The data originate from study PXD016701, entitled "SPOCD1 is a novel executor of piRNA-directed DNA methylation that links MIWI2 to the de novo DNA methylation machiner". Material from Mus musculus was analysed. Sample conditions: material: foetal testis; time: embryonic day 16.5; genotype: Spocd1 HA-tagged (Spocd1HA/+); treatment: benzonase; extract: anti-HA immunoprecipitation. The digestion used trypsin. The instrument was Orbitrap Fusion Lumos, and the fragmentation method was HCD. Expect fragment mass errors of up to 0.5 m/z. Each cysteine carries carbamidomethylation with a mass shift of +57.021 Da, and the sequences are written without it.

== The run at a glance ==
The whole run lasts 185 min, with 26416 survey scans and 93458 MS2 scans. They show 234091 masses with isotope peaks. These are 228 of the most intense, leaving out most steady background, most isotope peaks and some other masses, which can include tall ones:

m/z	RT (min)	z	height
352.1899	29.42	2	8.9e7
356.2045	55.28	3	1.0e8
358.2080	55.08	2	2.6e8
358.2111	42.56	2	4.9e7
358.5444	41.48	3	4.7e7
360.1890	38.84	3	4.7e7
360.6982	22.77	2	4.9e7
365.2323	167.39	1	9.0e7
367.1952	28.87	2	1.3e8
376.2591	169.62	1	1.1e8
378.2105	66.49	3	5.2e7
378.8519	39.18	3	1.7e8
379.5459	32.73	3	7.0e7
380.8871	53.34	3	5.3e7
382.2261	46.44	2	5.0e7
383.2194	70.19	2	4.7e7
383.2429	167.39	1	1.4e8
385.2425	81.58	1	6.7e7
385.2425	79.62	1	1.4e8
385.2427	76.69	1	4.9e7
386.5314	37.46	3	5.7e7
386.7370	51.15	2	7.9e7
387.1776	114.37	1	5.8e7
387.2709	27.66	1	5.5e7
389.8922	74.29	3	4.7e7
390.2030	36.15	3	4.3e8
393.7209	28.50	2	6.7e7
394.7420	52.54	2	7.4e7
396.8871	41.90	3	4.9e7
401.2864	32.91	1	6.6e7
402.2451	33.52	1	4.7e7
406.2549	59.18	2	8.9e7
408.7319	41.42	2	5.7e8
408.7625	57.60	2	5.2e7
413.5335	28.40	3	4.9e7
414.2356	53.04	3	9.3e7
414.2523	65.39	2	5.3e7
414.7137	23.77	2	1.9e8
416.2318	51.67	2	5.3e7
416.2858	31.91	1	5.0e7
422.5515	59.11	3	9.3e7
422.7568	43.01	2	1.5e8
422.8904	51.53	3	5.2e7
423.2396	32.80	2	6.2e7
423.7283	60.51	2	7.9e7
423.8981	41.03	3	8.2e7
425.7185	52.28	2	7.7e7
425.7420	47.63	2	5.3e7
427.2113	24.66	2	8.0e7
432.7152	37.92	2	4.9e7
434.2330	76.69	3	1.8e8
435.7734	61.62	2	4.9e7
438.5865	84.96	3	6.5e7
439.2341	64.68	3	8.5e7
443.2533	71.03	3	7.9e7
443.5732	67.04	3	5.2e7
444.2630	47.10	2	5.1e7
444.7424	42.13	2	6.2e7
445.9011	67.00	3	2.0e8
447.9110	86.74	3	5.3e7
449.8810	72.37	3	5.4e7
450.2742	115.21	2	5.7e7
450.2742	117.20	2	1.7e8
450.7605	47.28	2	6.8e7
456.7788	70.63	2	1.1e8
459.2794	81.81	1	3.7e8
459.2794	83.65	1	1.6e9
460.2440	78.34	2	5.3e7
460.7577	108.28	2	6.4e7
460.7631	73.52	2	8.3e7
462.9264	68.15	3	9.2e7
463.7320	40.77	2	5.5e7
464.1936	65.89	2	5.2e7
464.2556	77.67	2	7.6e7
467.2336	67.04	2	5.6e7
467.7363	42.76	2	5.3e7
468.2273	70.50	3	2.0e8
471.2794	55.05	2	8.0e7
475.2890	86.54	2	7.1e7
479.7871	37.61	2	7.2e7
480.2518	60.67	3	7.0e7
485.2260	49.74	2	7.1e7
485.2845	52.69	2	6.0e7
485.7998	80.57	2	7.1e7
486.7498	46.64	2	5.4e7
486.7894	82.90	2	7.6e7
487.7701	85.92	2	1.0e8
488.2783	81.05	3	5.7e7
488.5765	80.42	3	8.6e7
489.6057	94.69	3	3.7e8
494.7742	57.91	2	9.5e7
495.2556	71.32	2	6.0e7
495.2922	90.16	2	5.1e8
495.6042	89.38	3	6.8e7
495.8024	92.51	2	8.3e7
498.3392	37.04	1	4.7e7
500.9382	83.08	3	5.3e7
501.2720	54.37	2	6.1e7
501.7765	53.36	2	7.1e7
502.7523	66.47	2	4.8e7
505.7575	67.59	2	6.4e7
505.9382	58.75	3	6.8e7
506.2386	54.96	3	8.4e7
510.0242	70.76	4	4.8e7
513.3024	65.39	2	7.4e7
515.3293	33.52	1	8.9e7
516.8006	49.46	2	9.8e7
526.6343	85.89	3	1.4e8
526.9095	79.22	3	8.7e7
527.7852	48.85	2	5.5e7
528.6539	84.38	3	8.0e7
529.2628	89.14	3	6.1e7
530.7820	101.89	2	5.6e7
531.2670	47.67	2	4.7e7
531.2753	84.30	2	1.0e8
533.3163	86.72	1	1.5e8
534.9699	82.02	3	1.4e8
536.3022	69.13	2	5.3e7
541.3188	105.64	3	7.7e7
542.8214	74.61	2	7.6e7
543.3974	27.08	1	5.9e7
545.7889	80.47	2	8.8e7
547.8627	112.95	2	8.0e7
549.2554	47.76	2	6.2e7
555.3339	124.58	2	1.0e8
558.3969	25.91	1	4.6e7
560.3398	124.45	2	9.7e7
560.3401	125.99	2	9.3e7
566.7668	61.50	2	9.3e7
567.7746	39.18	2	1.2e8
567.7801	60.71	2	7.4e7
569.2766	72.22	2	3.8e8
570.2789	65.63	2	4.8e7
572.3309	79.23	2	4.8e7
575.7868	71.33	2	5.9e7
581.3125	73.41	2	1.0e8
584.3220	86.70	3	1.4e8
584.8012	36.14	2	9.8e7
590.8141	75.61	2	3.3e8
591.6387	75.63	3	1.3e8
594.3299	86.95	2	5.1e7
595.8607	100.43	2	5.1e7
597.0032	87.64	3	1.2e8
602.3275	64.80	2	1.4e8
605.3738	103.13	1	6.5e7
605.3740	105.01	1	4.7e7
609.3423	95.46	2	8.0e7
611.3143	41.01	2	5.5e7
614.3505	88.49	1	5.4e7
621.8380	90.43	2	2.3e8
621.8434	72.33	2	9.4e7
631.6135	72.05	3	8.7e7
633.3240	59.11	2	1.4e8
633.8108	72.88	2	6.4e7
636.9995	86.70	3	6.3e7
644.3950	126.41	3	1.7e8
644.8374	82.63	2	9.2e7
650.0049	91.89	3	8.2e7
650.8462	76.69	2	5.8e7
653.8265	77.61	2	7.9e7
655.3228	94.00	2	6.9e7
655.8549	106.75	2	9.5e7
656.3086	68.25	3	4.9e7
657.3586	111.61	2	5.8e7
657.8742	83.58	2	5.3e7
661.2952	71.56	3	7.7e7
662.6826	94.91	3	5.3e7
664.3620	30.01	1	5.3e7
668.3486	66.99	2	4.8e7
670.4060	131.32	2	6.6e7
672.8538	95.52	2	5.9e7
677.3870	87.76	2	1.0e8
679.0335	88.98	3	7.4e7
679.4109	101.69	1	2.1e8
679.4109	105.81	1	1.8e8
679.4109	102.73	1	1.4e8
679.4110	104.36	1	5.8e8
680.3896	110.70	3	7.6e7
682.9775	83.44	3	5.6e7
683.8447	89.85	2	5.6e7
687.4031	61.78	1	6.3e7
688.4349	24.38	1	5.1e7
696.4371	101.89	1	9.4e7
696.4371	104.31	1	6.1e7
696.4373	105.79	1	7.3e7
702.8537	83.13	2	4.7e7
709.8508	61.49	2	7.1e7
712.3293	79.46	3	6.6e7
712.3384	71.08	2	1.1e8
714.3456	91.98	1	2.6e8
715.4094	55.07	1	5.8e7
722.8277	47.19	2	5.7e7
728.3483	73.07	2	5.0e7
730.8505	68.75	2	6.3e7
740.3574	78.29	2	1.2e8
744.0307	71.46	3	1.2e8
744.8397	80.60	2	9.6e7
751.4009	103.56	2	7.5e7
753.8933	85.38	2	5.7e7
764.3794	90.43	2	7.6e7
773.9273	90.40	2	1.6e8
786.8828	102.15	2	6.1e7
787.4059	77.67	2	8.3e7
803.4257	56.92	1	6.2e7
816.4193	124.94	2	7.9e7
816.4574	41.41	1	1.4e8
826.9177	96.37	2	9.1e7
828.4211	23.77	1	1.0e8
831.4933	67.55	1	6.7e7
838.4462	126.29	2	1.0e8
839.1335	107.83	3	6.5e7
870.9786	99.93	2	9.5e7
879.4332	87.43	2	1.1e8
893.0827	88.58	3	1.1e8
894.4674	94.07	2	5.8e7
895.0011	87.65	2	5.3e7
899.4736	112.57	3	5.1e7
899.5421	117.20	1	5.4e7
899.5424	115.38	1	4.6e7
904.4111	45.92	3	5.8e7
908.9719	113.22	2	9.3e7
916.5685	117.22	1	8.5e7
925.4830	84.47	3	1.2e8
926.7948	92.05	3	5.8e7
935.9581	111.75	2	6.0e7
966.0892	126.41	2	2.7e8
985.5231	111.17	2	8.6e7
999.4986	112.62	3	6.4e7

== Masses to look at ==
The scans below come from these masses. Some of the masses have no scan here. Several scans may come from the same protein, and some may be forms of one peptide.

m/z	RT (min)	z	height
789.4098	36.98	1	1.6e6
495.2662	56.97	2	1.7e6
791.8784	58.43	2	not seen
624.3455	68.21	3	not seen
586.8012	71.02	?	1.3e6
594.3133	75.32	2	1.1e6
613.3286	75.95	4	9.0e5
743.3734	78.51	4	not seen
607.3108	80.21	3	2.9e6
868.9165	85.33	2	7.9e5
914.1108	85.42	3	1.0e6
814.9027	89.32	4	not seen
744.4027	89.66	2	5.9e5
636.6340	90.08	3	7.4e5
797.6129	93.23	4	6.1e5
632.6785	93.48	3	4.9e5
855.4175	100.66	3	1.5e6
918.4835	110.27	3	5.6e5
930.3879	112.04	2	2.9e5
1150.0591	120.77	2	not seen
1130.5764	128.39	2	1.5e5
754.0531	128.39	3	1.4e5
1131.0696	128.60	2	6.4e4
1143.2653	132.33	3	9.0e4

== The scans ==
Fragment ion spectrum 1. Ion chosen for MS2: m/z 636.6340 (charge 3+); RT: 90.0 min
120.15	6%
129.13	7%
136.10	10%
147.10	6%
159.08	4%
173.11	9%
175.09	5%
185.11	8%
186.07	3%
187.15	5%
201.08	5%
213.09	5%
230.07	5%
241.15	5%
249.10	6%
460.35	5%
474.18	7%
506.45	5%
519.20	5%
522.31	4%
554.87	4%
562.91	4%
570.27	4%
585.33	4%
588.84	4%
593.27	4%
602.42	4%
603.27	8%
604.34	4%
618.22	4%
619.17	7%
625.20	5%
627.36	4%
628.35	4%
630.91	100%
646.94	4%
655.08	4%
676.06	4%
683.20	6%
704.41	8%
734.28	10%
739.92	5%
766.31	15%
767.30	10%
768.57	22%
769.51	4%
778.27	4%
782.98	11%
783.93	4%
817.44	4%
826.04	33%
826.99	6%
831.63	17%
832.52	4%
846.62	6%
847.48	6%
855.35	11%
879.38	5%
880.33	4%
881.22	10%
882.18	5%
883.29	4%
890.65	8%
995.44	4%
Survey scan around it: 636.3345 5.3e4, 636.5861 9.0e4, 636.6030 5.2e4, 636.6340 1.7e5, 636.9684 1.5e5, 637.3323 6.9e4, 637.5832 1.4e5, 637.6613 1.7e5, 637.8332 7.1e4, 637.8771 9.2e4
Labelled peaks:
mz,ion
175.09,y1 +R
474.18,y3 +LW
603.27,y4 +E
766.31,y5 +Y
879.38,y6 +L
646.94,y9++ +RQE
704.41,y10++ +D
739.92,y11++ +A
768.57,y12++ +G
826.04,y13++ +D
585.33,y4-H2O
881.22,y14-H2O++
230.07,a2
630.91,precursor-H2O+++
136.10,imm(Y)
159.08,imm(W)
604.34,y4 iso1
Call: QEDGADRQELYELWR [0.99]

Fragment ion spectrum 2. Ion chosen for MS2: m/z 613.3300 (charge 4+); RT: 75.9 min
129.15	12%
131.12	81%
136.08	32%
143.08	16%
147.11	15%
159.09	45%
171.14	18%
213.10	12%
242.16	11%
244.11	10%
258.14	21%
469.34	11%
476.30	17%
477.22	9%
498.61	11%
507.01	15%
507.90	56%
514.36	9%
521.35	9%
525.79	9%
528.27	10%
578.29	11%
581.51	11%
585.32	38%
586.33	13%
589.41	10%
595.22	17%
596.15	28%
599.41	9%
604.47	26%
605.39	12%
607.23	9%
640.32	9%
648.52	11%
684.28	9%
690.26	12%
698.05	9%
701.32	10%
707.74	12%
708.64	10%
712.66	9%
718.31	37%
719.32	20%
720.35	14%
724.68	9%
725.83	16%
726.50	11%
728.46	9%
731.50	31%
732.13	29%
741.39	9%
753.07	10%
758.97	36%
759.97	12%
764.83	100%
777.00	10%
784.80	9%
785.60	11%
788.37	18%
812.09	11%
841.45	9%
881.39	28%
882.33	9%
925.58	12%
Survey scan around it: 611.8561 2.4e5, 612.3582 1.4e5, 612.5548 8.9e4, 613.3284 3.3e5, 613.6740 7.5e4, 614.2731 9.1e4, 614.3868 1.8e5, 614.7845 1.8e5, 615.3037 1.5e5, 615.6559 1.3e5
Labelled peaks:
mz,ion
147.11,y1 +K
476.30,y4 +SLE
604.47,y5 +Q
718.31,y6 +N
881.39,y7 +Y
925.58,y15++
764.83,y20+++
159.09,b2 +SA
258.14,b3 +V
728.46,b8
129.15,y1-H2O
701.32,y6-NH3
131.12,a2
136.08,imm(Y)
605.39,y5 iso1
719.32,y6 iso1
882.33,y7 iso1
Call: SAVAASLKDKEILQNYNQSLEK with an M+1 precursor [0.99]

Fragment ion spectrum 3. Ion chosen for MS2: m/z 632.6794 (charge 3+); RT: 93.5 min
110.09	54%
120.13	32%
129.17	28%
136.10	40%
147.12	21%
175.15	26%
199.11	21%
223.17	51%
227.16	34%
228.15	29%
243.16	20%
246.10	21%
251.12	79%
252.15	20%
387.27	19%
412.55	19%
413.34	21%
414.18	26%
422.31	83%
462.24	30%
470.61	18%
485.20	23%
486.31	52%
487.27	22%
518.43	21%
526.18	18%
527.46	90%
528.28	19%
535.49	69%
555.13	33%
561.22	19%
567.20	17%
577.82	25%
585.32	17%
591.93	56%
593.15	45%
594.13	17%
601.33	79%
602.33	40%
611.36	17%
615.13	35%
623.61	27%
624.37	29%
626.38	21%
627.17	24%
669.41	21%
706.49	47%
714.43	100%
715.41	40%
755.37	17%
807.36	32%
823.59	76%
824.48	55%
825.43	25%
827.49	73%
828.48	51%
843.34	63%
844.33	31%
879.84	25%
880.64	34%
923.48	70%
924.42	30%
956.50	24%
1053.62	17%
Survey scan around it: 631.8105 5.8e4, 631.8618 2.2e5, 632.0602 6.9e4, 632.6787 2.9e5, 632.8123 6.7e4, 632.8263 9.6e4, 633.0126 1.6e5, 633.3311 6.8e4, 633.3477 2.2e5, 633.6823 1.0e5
Labelled peaks:
mz,ion
175.15,y1 +R
387.27,y3 +LV
486.31,y4 +V
601.33,y5 +D
714.43,y6 +I
827.49,y7 +L
956.50,y8 +E
1053.62,y9 +P
527.46,y9++
706.49,y12++ +KDD
823.59,y14++ +YA
879.84,y15++ +L
251.12,b2 +HL
414.18,b3 +Y
485.20,b4 +A
243.16,b4++
843.34,b7 +KDD
422.31,b7++
470.61,b8++ +P
535.49,b9++ +E
591.93,b10++ +L
755.37,b13++ +IDV
518.43,y9-H2O++
526.18,b9-H2O++
223.17,a2
585.32,a5 or y10++
110.09,imm(H)
136.10,imm(Y)
487.27,y4 iso1
602.33,y5 iso1
715.41,y6 iso1
844.33,b7 iso1
Call: HLYAKDDPELIDVLVR [0.99]

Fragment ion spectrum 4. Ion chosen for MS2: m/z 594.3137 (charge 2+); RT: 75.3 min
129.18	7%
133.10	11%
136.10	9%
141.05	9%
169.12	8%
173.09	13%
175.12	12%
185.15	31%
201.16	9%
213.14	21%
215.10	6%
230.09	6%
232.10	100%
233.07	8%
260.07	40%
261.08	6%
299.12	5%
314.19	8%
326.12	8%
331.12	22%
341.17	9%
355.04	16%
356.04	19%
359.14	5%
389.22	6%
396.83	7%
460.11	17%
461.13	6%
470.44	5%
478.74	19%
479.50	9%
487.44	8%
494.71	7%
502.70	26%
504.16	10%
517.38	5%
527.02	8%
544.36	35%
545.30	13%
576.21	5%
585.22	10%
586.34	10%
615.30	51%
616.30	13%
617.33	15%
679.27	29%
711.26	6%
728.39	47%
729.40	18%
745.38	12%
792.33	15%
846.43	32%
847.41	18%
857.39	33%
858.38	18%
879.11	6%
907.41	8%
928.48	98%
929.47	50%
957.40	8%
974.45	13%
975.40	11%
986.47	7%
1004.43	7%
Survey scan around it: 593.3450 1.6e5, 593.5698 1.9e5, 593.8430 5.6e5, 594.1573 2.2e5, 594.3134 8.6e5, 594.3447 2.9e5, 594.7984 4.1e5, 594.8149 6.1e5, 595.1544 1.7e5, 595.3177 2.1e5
Labelled peaks:
mz,ion
175.12,y1 +R
359.14,y3 +AL
544.36,y5 +GQ
615.30,y6 +A
728.39,y7 +L
857.39,y8 +E
928.48,y9 +A
260.07,b2 +CV
331.12,b3 +A
460.11,b4 +E
341.17,y3-H2O
133.10,a1
232.10,a2
585.22,precursor-H2O++
461.13,b4 iso1
545.30,y5 iso1
616.30,y6 iso1
729.40,y7 iso1
858.38,y8 iso1
929.47,y9 iso1
Call: CVAELAGQALR [0.99]

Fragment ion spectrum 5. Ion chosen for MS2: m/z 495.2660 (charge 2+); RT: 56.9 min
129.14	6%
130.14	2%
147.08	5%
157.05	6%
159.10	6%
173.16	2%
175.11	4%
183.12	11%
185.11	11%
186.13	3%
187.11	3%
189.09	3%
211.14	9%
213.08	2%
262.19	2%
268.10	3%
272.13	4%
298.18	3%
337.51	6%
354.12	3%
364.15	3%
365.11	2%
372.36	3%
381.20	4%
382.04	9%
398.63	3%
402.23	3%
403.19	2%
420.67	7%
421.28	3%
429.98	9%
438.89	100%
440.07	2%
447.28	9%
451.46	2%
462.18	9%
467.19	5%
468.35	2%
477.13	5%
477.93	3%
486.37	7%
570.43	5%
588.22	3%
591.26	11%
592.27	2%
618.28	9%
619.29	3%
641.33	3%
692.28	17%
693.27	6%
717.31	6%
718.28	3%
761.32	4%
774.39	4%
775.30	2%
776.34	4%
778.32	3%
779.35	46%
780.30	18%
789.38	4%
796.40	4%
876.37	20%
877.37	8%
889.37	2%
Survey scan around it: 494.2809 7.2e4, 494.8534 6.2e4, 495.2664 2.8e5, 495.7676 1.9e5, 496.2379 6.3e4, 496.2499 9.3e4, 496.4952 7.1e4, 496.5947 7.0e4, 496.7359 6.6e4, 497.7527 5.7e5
Labelled peaks:
mz,ion
175.11,y1 +R
262.19,y2 +S
462.18,y4 +SL
591.26,y5 +E
692.28,y6 +T
779.35,y7 +S
876.37,y8 +P
438.89,y8++
211.14,b2 +LP
298.18,b3 +S
157.05,y1-H2O
761.32,y7-H2O
381.20,b4-H2O
183.12,a2
592.27,y5 iso1
693.27,y6 iso1
780.30,y7 iso1
877.37,y8 iso1
Call: LPSTESLSR [0.99]

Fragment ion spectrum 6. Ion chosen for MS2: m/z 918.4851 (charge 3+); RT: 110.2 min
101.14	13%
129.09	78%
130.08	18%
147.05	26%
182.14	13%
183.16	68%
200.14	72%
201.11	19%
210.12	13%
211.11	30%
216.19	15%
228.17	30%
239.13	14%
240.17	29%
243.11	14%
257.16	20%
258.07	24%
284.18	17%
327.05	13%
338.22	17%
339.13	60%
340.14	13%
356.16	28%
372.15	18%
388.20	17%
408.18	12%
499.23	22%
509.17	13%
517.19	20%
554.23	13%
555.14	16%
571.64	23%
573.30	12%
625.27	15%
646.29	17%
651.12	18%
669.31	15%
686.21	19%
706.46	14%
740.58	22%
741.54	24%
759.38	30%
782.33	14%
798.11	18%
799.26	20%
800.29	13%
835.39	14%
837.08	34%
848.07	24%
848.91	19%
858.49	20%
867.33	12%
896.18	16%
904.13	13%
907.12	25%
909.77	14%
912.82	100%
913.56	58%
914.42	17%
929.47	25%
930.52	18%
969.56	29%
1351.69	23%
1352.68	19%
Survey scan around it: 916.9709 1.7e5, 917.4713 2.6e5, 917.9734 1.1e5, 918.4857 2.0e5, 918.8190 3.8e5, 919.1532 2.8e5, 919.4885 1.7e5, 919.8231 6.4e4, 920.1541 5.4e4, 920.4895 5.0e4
Labelled peaks:
mz,ion
147.05,y1 +K
388.20,y3 +LQ
517.19,y4 +E
646.29,y5 +E
759.38,y6 +L
858.49,y7 +V
929.47,y8 +A
1351.69,y12
740.58,y13++ +K
848.07,y15++ +SQ
228.17,b2 +QV
356.16,b3 +Q
129.09,y1-H2O
257.16,y2-H2O
258.07,y2-NH3
210.12,b2-H2O
211.11,b2-NH3
338.22,b3-H2O
339.13,b3-NH3
686.21,b6-H2O
799.26,b7-H2O
798.11,b14-H2O++
200.14,a2
499.23,y4-H2O or b4-NH3
1352.68,y12 iso1
Call: QVQCTSLLESQKPLPDAVLEELQK [0.99]

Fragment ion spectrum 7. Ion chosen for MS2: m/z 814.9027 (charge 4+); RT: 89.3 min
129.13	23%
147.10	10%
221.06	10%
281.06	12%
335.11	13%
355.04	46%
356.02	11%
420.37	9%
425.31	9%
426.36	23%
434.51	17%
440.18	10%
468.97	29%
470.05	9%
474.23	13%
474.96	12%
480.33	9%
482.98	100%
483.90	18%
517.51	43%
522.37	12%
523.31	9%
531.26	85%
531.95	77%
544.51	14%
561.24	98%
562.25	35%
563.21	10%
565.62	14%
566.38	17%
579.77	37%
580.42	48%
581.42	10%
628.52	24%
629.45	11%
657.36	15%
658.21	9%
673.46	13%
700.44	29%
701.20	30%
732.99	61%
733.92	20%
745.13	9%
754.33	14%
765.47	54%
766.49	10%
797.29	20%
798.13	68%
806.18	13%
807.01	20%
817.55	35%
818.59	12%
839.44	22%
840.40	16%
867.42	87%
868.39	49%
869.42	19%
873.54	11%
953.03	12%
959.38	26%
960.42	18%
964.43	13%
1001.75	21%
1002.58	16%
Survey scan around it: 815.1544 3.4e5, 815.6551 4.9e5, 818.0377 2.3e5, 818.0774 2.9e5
Labelled peaks:
mz,ion
335.11,y2 +CR
561.24,y4 +PE
281.06,y4++
959.38,y8
480.33,y8++
953.03,y17++
1001.75,y18++ +P
657.36,b6
754.33,b7 +P
867.42,b8 +L
434.51,b8++
964.43,b9 +P
482.98,b9++
531.26,b10++ +P
579.77,b11++ +P
628.52,b12++ +P
732.99,y20+++ or y6
562.25,y4 iso1
868.39,b8 iso1
960.42,y8 iso1
Call: GSIQDRPLPPPPPCLPGYGGLKPEGDPECR [0.99]

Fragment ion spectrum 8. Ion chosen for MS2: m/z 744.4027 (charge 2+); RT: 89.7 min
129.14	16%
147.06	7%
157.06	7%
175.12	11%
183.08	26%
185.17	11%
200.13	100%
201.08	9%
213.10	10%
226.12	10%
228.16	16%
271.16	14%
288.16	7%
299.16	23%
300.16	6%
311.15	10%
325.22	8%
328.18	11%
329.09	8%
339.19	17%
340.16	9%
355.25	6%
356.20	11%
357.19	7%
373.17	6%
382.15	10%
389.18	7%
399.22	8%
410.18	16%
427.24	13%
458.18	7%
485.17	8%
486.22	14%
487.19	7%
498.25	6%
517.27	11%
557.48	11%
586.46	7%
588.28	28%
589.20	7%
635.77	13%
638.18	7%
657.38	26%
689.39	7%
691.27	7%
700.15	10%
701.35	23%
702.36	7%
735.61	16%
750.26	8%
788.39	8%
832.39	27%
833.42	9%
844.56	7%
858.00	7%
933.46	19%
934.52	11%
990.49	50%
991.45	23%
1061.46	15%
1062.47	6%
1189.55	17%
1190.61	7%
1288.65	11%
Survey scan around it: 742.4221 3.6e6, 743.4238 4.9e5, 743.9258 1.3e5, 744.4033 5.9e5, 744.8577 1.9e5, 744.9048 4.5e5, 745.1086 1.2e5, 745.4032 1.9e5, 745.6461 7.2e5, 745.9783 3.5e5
Labelled peaks:
mz,ion
175.12,y1 +R
288.16,y2 +L
389.18,y3 +T
517.27,y4 +Q
588.28,y5 +A
701.35,y6 +L
832.39,y7 +M
933.46,y8 +T
990.49,y9 +G
1061.46,y10 +A
1189.55,y12 +GA
1288.65,y13 +V
200.13,b2 +AQ
299.16,b3 +V
356.20,b4 +G
427.24,b5 +A
498.25,b6 +A
157.06,y1-H2O
458.18,y8-H2O++
586.46,y12-H2O++
635.77,y13-H2O++
183.08,b2-NH3
339.19,b4-NH3
410.18,b5-NH3
638.18,b8-H2O
328.18,a4
399.22,a5
271.16,a3 or y2-NH3
735.61,precursor-H2O++
589.20,y5 iso1
702.36,y6 iso1
833.42,y7 iso1
934.52,y8 iso1
991.45,y9 iso1
1062.47,y10 iso1
1190.61,y12 iso1
Call: AQVGAAGTMLAQTLR [0.99]

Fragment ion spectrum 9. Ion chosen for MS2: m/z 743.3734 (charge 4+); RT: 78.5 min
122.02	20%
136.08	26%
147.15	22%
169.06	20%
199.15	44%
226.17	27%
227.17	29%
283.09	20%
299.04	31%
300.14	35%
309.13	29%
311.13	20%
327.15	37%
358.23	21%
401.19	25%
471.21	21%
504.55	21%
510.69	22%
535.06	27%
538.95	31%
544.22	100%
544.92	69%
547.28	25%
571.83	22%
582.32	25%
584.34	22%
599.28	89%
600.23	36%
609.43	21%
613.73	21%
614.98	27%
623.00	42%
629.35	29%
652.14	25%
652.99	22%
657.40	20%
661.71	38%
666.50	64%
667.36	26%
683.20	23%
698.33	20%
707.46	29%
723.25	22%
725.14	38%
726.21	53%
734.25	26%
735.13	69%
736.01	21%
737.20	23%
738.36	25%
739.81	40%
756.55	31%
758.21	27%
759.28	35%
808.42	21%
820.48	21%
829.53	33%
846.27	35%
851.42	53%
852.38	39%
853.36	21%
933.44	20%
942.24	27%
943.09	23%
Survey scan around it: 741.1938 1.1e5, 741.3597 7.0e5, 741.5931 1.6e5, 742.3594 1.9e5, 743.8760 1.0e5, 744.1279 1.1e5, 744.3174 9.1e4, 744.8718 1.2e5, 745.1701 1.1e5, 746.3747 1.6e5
Labelled peaks:
mz,ion
401.19,y3 +PER
599.28,y5 +PT
300.14,y5++
759.28,y6 +C
846.27,y7 +S
933.44,y8 +S
544.22,y10++ +PG
707.46,y13++ +PTQ
227.17,b2 +LL
571.83,b12++
652.14,b13++ +C
582.32,y5-NH3
199.15,a2
600.23,y5 iso1
Call: LLPAGPAPKPSLCPASPTQPGSSCPTPER [0.90]

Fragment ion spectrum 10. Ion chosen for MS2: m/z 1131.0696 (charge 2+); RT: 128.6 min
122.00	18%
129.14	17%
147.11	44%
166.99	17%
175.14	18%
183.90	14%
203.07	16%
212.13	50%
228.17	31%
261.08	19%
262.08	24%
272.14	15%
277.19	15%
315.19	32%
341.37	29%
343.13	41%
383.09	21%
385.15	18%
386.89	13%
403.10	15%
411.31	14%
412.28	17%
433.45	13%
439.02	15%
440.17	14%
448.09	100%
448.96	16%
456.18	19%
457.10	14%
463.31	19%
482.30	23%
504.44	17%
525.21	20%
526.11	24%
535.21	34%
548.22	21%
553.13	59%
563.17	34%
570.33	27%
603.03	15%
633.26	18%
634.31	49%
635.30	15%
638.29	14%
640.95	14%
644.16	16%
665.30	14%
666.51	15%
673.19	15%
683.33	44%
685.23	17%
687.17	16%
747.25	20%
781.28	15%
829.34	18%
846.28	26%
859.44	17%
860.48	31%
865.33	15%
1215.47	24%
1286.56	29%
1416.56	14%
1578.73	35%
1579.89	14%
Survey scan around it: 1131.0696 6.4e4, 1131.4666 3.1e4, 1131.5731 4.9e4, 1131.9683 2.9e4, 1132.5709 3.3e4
Labelled peaks:
mz,ion
175.14,y1 +R
262.08,y2 +S
448.09,y4 +GE
563.17,y5 +N[+0.9840]
634.31,y6 +A
747.25,y7 +L
860.48,y8 +L
1215.47,y11 +PEE
1286.56,y12 +A
1578.73,y14 +YE
343.13,b4
456.18,b5 +L
570.33,b6 +N
683.33,b7 +L
212.13,b3-H2O
553.13,b6-NH3
665.30,b7-H2O
829.34,b8-NH3
315.19,a4
846.28,b8 or y15++
448.96,y4 iso1
635.30,y6 iso1
1579.89,y14 iso1
Call: ASALLNLYEAPEELLAN[+0.9840]GESR [0.98]

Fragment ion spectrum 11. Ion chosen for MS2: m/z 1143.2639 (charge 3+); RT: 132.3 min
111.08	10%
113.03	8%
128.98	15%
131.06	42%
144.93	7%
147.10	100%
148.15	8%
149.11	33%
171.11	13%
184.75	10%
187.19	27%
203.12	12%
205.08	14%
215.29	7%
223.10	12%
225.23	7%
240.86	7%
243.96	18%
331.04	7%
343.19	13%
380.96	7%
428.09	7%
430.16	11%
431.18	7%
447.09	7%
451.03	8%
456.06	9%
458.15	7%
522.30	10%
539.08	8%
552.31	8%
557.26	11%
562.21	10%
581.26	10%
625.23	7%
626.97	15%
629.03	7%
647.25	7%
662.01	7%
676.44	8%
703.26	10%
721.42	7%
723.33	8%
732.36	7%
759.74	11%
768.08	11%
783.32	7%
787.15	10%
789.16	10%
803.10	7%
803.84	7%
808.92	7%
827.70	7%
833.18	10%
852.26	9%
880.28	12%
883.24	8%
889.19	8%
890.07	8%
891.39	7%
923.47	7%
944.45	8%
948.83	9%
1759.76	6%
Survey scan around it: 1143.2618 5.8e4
Labelled peaks:
mz,ion
147.10,y1 +K
447.09,y4 +KAT
562.21,y5 +D
331.04,y6++ +V
732.36,y7 +A
789.16,y8 +G
1759.76,y17
880.28,y17++
215.29,b2 +TL
458.15,b4 +DQ
557.26,b5 +V
128.98,y1-H2O
187.19,a2
430.16,y4-NH3 or a4
Call: TLDQVSDVDNTPGLLVLQGLACLNTGAVDKATK with an M+1 precursor [0.85]

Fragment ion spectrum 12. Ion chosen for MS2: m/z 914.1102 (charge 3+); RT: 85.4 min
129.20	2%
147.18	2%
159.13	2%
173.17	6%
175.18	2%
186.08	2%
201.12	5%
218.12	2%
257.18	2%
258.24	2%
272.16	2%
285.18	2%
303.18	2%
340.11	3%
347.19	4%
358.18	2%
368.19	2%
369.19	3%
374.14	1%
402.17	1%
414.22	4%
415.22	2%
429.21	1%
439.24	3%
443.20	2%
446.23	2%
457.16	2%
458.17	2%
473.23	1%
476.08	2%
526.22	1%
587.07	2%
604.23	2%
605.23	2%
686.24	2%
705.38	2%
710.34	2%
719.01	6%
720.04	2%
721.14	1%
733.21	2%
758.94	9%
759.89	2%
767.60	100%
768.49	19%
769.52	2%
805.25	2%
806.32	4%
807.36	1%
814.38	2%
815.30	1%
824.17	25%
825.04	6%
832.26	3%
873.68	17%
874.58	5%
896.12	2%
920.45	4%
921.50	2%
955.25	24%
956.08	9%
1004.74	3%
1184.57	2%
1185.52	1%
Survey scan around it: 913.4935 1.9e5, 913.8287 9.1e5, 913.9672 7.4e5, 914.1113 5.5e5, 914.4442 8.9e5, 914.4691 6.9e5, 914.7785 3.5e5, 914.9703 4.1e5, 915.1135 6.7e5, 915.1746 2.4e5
Labelled peaks:
mz,ion
719.01,y14++
767.60,y15++ +P
824.17,y16++ +I
873.68,y17++ +V
955.25,y18++ +Y
1004.74,y19++ +V
218.12,b2 +GC
347.19,b3 +E
604.23,b5 +EQ
733.21,b6 +E
832.26,b7 +V
439.24,y4-NH3
705.38,a6
Call: GCEEQEVYVIPPPARPCSASGLPAR [0.98]

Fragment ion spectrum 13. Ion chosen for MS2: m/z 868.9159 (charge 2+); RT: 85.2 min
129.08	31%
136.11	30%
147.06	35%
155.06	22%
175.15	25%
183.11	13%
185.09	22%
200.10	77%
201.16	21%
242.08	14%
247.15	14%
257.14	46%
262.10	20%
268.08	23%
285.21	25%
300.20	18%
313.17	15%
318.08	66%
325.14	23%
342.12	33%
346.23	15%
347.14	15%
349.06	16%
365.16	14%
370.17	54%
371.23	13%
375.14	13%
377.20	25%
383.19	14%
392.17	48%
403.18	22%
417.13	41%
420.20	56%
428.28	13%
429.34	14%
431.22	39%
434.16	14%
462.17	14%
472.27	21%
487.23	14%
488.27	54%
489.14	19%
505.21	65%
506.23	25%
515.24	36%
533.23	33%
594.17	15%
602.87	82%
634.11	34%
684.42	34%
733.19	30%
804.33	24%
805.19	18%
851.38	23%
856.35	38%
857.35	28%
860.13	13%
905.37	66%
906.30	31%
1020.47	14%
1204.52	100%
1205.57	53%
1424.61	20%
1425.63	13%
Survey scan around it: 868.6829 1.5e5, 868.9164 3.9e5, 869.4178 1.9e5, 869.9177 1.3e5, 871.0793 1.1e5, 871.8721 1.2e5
Labelled peaks:
mz,ion
175.15,y1 +R
377.20,y3 +MA
506.23,y4 +E
634.11,y5 +Q
733.19,y6 +V
804.33,y7 +A
905.37,y8 +T
1020.47,y9 +D
1204.52,y11 +PS
602.87,y11++
684.42,y12++ +Y
1424.61,y13 +G
129.08,b2 +GA
200.10,b3 +A
313.17,b4 +L
370.17,b5 +G
533.23,b6 +Y
515.24,b6-H2O
285.21,a4
505.21,a6
860.13,precursor-H2O++
136.11,imm(Y)
371.23,b5 iso1
906.30,y8 iso1
1205.57,y11 iso1
1425.63,y13 iso1
Call: GAALGYPSDTAVQEMAR [0.99]

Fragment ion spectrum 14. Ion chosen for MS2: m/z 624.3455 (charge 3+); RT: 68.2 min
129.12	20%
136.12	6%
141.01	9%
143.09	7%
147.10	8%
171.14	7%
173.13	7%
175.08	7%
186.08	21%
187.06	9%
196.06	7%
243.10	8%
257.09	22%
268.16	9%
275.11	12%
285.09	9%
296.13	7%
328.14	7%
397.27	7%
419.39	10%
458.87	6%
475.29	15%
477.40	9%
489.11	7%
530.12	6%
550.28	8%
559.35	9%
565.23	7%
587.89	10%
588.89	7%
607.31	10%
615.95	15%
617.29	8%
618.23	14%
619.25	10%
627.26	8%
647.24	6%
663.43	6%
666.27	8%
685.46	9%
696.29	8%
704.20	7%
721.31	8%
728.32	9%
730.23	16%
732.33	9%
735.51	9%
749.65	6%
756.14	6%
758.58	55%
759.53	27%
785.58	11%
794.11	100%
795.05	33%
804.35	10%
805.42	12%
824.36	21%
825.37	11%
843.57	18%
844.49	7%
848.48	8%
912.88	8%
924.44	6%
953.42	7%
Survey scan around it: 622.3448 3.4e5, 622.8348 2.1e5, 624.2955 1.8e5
Labelled peaks:
mz,ion
147.10,y1 +K
275.11,y2 +K
696.29,y6
924.44,y8 +LD
587.89,y10++ +HI
730.23,y13++ +NVA
758.58,y14++ +G
794.11,y15++ +A
843.57,y16++ +V
186.08,b3 +GGA
285.09,b4 +V
565.23,y5-H2O
257.09,y2-H2O or a4
Call: GGAVAGNVAHILDLNHGKK [0.90]

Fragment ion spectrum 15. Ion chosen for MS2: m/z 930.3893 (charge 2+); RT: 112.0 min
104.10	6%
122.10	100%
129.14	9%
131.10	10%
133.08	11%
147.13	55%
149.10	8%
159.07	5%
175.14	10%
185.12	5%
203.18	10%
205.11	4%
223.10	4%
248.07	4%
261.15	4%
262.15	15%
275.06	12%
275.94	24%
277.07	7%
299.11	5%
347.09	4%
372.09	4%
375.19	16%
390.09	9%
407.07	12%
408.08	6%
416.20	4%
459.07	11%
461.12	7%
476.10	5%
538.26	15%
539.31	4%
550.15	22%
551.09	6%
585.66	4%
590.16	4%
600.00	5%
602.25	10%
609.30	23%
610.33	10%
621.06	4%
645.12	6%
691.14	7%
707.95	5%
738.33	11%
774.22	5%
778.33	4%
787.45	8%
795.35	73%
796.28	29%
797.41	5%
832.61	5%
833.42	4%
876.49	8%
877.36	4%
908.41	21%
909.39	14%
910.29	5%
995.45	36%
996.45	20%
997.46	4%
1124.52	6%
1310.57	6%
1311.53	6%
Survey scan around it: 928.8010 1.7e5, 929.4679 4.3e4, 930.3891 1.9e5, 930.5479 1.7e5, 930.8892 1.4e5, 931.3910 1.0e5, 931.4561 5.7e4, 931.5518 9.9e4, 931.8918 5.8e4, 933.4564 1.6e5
Labelled peaks:
mz,ion
175.14,y1 +R
262.15,y2 +S
375.19,y3 +L
538.26,y4 +Y
609.30,y5 +A
738.33,y6 +E
795.35,y7 +G
908.41,y8 +L
995.45,y9 +S
1124.52,y10 +E
1310.57,y11 +W
275.94,b2 +DC
390.09,b3 +N
550.15,b4 +C
778.33,y7-NH3
372.09,b3-H2O
248.07,a2
159.07,imm(W)
539.31,y4 iso1
551.09,b4 iso1
610.33,y5 iso1
796.28,y7 iso1
909.39,y8 iso1
996.45,y9 iso1
1311.53,y11 iso1
Call: DCNCWESLGEAYLSR [0.99]

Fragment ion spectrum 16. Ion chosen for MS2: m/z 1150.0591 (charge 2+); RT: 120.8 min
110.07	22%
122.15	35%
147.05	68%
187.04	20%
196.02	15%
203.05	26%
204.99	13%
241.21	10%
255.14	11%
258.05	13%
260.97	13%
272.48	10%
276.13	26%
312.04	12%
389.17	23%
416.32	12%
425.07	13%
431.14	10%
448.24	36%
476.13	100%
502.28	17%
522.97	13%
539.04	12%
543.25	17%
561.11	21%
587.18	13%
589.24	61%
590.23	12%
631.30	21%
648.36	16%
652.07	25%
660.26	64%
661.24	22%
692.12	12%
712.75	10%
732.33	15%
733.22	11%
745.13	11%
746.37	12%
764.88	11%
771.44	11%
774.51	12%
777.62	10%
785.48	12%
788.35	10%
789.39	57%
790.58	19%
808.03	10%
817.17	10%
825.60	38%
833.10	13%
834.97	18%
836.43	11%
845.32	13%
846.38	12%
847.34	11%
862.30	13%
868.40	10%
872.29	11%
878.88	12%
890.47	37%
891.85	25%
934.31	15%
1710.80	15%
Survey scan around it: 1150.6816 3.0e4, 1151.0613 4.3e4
Labelled peaks:
mz,ion
147.05,y1 +K
276.13,y2 +E
389.17,y3 +L
502.28,y4 +L
631.30,y5 +E
732.33,y6 +T
845.32,y7 +L
1710.80,y16
476.13,b4
589.24,b5 +L
660.26,b6 +A
789.39,b7 +E
890.47,b8 +T
834.97,b16++
258.05,y2-H2O
771.44,b7-H2O
872.29,b8-H2O
448.24,a4
862.30,a8
110.07,imm(H)
590.23,b5 iso1
661.24,b6 iso1
790.58,b7 iso1
Call: [-17.0265]-QVQHLAETGSSMSDLTELLEK [0.99]

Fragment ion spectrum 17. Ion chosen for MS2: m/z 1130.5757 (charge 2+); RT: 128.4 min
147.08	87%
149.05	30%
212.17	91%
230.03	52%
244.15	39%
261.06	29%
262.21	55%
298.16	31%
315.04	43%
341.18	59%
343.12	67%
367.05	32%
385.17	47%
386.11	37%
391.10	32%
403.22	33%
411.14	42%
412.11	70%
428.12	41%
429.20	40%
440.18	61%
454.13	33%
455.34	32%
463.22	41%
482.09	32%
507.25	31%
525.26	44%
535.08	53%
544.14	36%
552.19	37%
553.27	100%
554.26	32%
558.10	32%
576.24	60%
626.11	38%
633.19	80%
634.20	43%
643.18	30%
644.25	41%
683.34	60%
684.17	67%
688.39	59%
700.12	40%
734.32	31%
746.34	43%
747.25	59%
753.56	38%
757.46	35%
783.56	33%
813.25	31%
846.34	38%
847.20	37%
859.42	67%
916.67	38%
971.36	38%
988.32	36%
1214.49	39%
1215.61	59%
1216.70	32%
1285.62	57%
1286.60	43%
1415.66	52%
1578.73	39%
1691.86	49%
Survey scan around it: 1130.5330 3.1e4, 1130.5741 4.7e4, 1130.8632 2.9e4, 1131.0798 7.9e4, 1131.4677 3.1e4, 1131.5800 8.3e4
Against scan 10, this peptide measures about 0.99 Da lighter. The peaks in common include scan 10's b4, b7 and y2.
Labelled peaks:
mz,ion
262.21,y2 +SR
391.10,y3 +E
633.19,y6 +ANG
746.34,y7 +L
859.42,y8 +L
988.32,y9 +E
1214.49,y11 +PE
1285.62,y12 +A
643.18,y12++
230.03,b3 +ASA
343.12,b4 +L
683.34,b7 +LNL
846.34,b8 +Y
553.27,b6-NH3
554.26,b6-NH3 iso1
634.20,y6 iso1
1286.60,y12 iso1
Call: ASALLNLYEAPEELLANGESR [0.99]

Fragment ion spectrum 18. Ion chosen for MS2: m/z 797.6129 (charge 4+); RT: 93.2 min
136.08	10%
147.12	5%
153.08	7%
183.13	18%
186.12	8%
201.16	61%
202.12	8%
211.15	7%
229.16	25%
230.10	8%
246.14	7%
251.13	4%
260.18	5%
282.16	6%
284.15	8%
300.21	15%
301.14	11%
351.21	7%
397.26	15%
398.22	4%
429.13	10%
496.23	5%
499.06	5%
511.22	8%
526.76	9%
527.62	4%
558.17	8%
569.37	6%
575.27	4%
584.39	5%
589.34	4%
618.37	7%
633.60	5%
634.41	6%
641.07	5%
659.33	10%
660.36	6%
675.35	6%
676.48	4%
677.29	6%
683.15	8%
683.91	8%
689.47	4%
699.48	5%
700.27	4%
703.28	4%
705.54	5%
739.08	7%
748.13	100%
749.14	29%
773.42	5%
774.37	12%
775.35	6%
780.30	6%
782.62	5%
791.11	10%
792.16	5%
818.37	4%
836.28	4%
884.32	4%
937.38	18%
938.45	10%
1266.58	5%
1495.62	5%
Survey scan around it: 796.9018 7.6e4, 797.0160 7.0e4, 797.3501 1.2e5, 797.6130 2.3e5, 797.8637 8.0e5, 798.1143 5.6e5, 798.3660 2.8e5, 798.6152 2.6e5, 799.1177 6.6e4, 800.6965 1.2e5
Labelled peaks:
mz,ion
147.12,y1 +K
260.18,y2 +L
397.26,y3 +H
496.23,y4 +V
659.33,y5 +Y
774.37,y6 +D
937.38,y7 +Y
1266.58,y10 +AEE
699.48,y11++ +M
748.13,y12++ +P
229.16,b2 +EV
300.21,b3 +A
791.11,b15++
211.15,b2-H2O
282.16,b3-H2O
511.22,b5-H2O
201.16,a2
136.08,imm(Y)
398.22,y3 iso1
775.35,y6 iso1
938.45,y7 iso1
Call: EVANDPAGPHNEYEGIPMAEEYDYVHLK [0.90]

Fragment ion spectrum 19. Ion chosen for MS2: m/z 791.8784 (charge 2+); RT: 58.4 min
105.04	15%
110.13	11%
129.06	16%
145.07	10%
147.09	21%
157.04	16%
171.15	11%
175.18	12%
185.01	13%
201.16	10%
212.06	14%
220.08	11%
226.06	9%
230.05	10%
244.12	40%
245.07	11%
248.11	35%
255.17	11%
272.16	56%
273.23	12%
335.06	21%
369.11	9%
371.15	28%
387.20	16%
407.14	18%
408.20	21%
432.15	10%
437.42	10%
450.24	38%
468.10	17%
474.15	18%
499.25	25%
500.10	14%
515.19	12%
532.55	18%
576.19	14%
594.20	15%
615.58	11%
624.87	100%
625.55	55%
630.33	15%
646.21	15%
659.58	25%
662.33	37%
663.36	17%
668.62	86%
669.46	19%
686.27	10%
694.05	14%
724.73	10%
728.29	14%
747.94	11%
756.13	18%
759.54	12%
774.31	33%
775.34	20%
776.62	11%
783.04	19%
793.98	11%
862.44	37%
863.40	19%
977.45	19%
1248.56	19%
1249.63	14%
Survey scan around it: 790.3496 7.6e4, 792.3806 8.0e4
Labelled peaks:
mz,ion
175.18,y1 +R
272.16,y2 +P
371.15,y3 +V
499.25,y4 +K
662.33,y5 +Y
862.44,y7 +SI
977.45,y8 +D
576.19,y10++ +SS
1248.56,y11 +P
624.87,y11++
668.62,y12++ +S
248.11,b2 +SC
335.06,b3 +S
432.15,b4 +P
157.04,y1-H2O
230.05,b2-H2O
220.08,a2
783.04,precursor-H2O++
663.36,y5 iso1
863.40,y7 iso1
1249.63,y11 iso1
Call: SCSPSSDSIYKVPR [0.99]

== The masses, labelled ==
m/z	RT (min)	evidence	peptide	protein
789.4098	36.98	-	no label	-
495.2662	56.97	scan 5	LPSTESLSR	Efs
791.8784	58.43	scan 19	SCSPSSDSIYKVPR	Efs
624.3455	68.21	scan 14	GGAVAGNVAHILDLNHGKK	Skic3
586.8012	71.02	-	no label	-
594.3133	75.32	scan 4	CVAELAGQALR	Efs
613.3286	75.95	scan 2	SAVAASLKDKEILQNYNQSLEK with an M+1 precursor	Skic3
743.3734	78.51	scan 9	LLPAGPAPKPSLCPASPTQPGSSCPTPER	Efs
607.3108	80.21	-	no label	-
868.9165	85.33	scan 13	GAALGYPSDTAVQEMAR	Efs
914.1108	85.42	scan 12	GCEEQEVYVIPPPARPCSASGLPAR	Efs
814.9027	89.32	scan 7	GSIQDRPLPPPPPCLPGYGGLKPEGDPECR	Efs
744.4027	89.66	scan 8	AQVGAAGTMLAQTLR	Efs
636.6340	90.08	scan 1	QEDGADRQELYELWR	Skic3
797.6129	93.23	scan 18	EVANDPAGPHNEYEGIPMAEEYDYVHLK	Efs
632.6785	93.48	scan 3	HLYAKDDPELIDVLVR	Skic3
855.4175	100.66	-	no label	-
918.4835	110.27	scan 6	QVQCTSLLESQKPLPDAVLEELQK	a variant or close relative of Skic3
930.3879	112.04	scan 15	DCNCWESLGEAYLSR	Skic3
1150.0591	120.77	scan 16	[-17.0265]-QVQHLAETGSSMSDLTELLEK	Skic3
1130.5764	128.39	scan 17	ASALLNLYEAPEELLANGESR	Efs
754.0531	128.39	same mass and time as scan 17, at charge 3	ASALLNLYEAPEELLANGESR	Efs
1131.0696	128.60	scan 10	ASALLNLYEAPEELLAN[+0.9840]GESR	Efs
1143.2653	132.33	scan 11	TLDQVSDVDNTPGLLVLQGLACLNTGAVDKATK with an M+1 precursor	Skic3

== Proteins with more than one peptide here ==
- Scans 1, 2, 3, 6, 11, 14, 15 and 16: 8 peptides of Superkiller complex protein 3 (Skic3, F8VPK0) or of its close relatives.
- Scans 4, 5, 7, 8, 9, 10, 12, 13, 17, 18 and 19: 10 peptides of Embryonal Fyn-associated substrate (Efs, Q64355). These scans cover residues 65-132, 226-246, 295-303, 329-386, 501-515 and 523-550 of its 560 residues.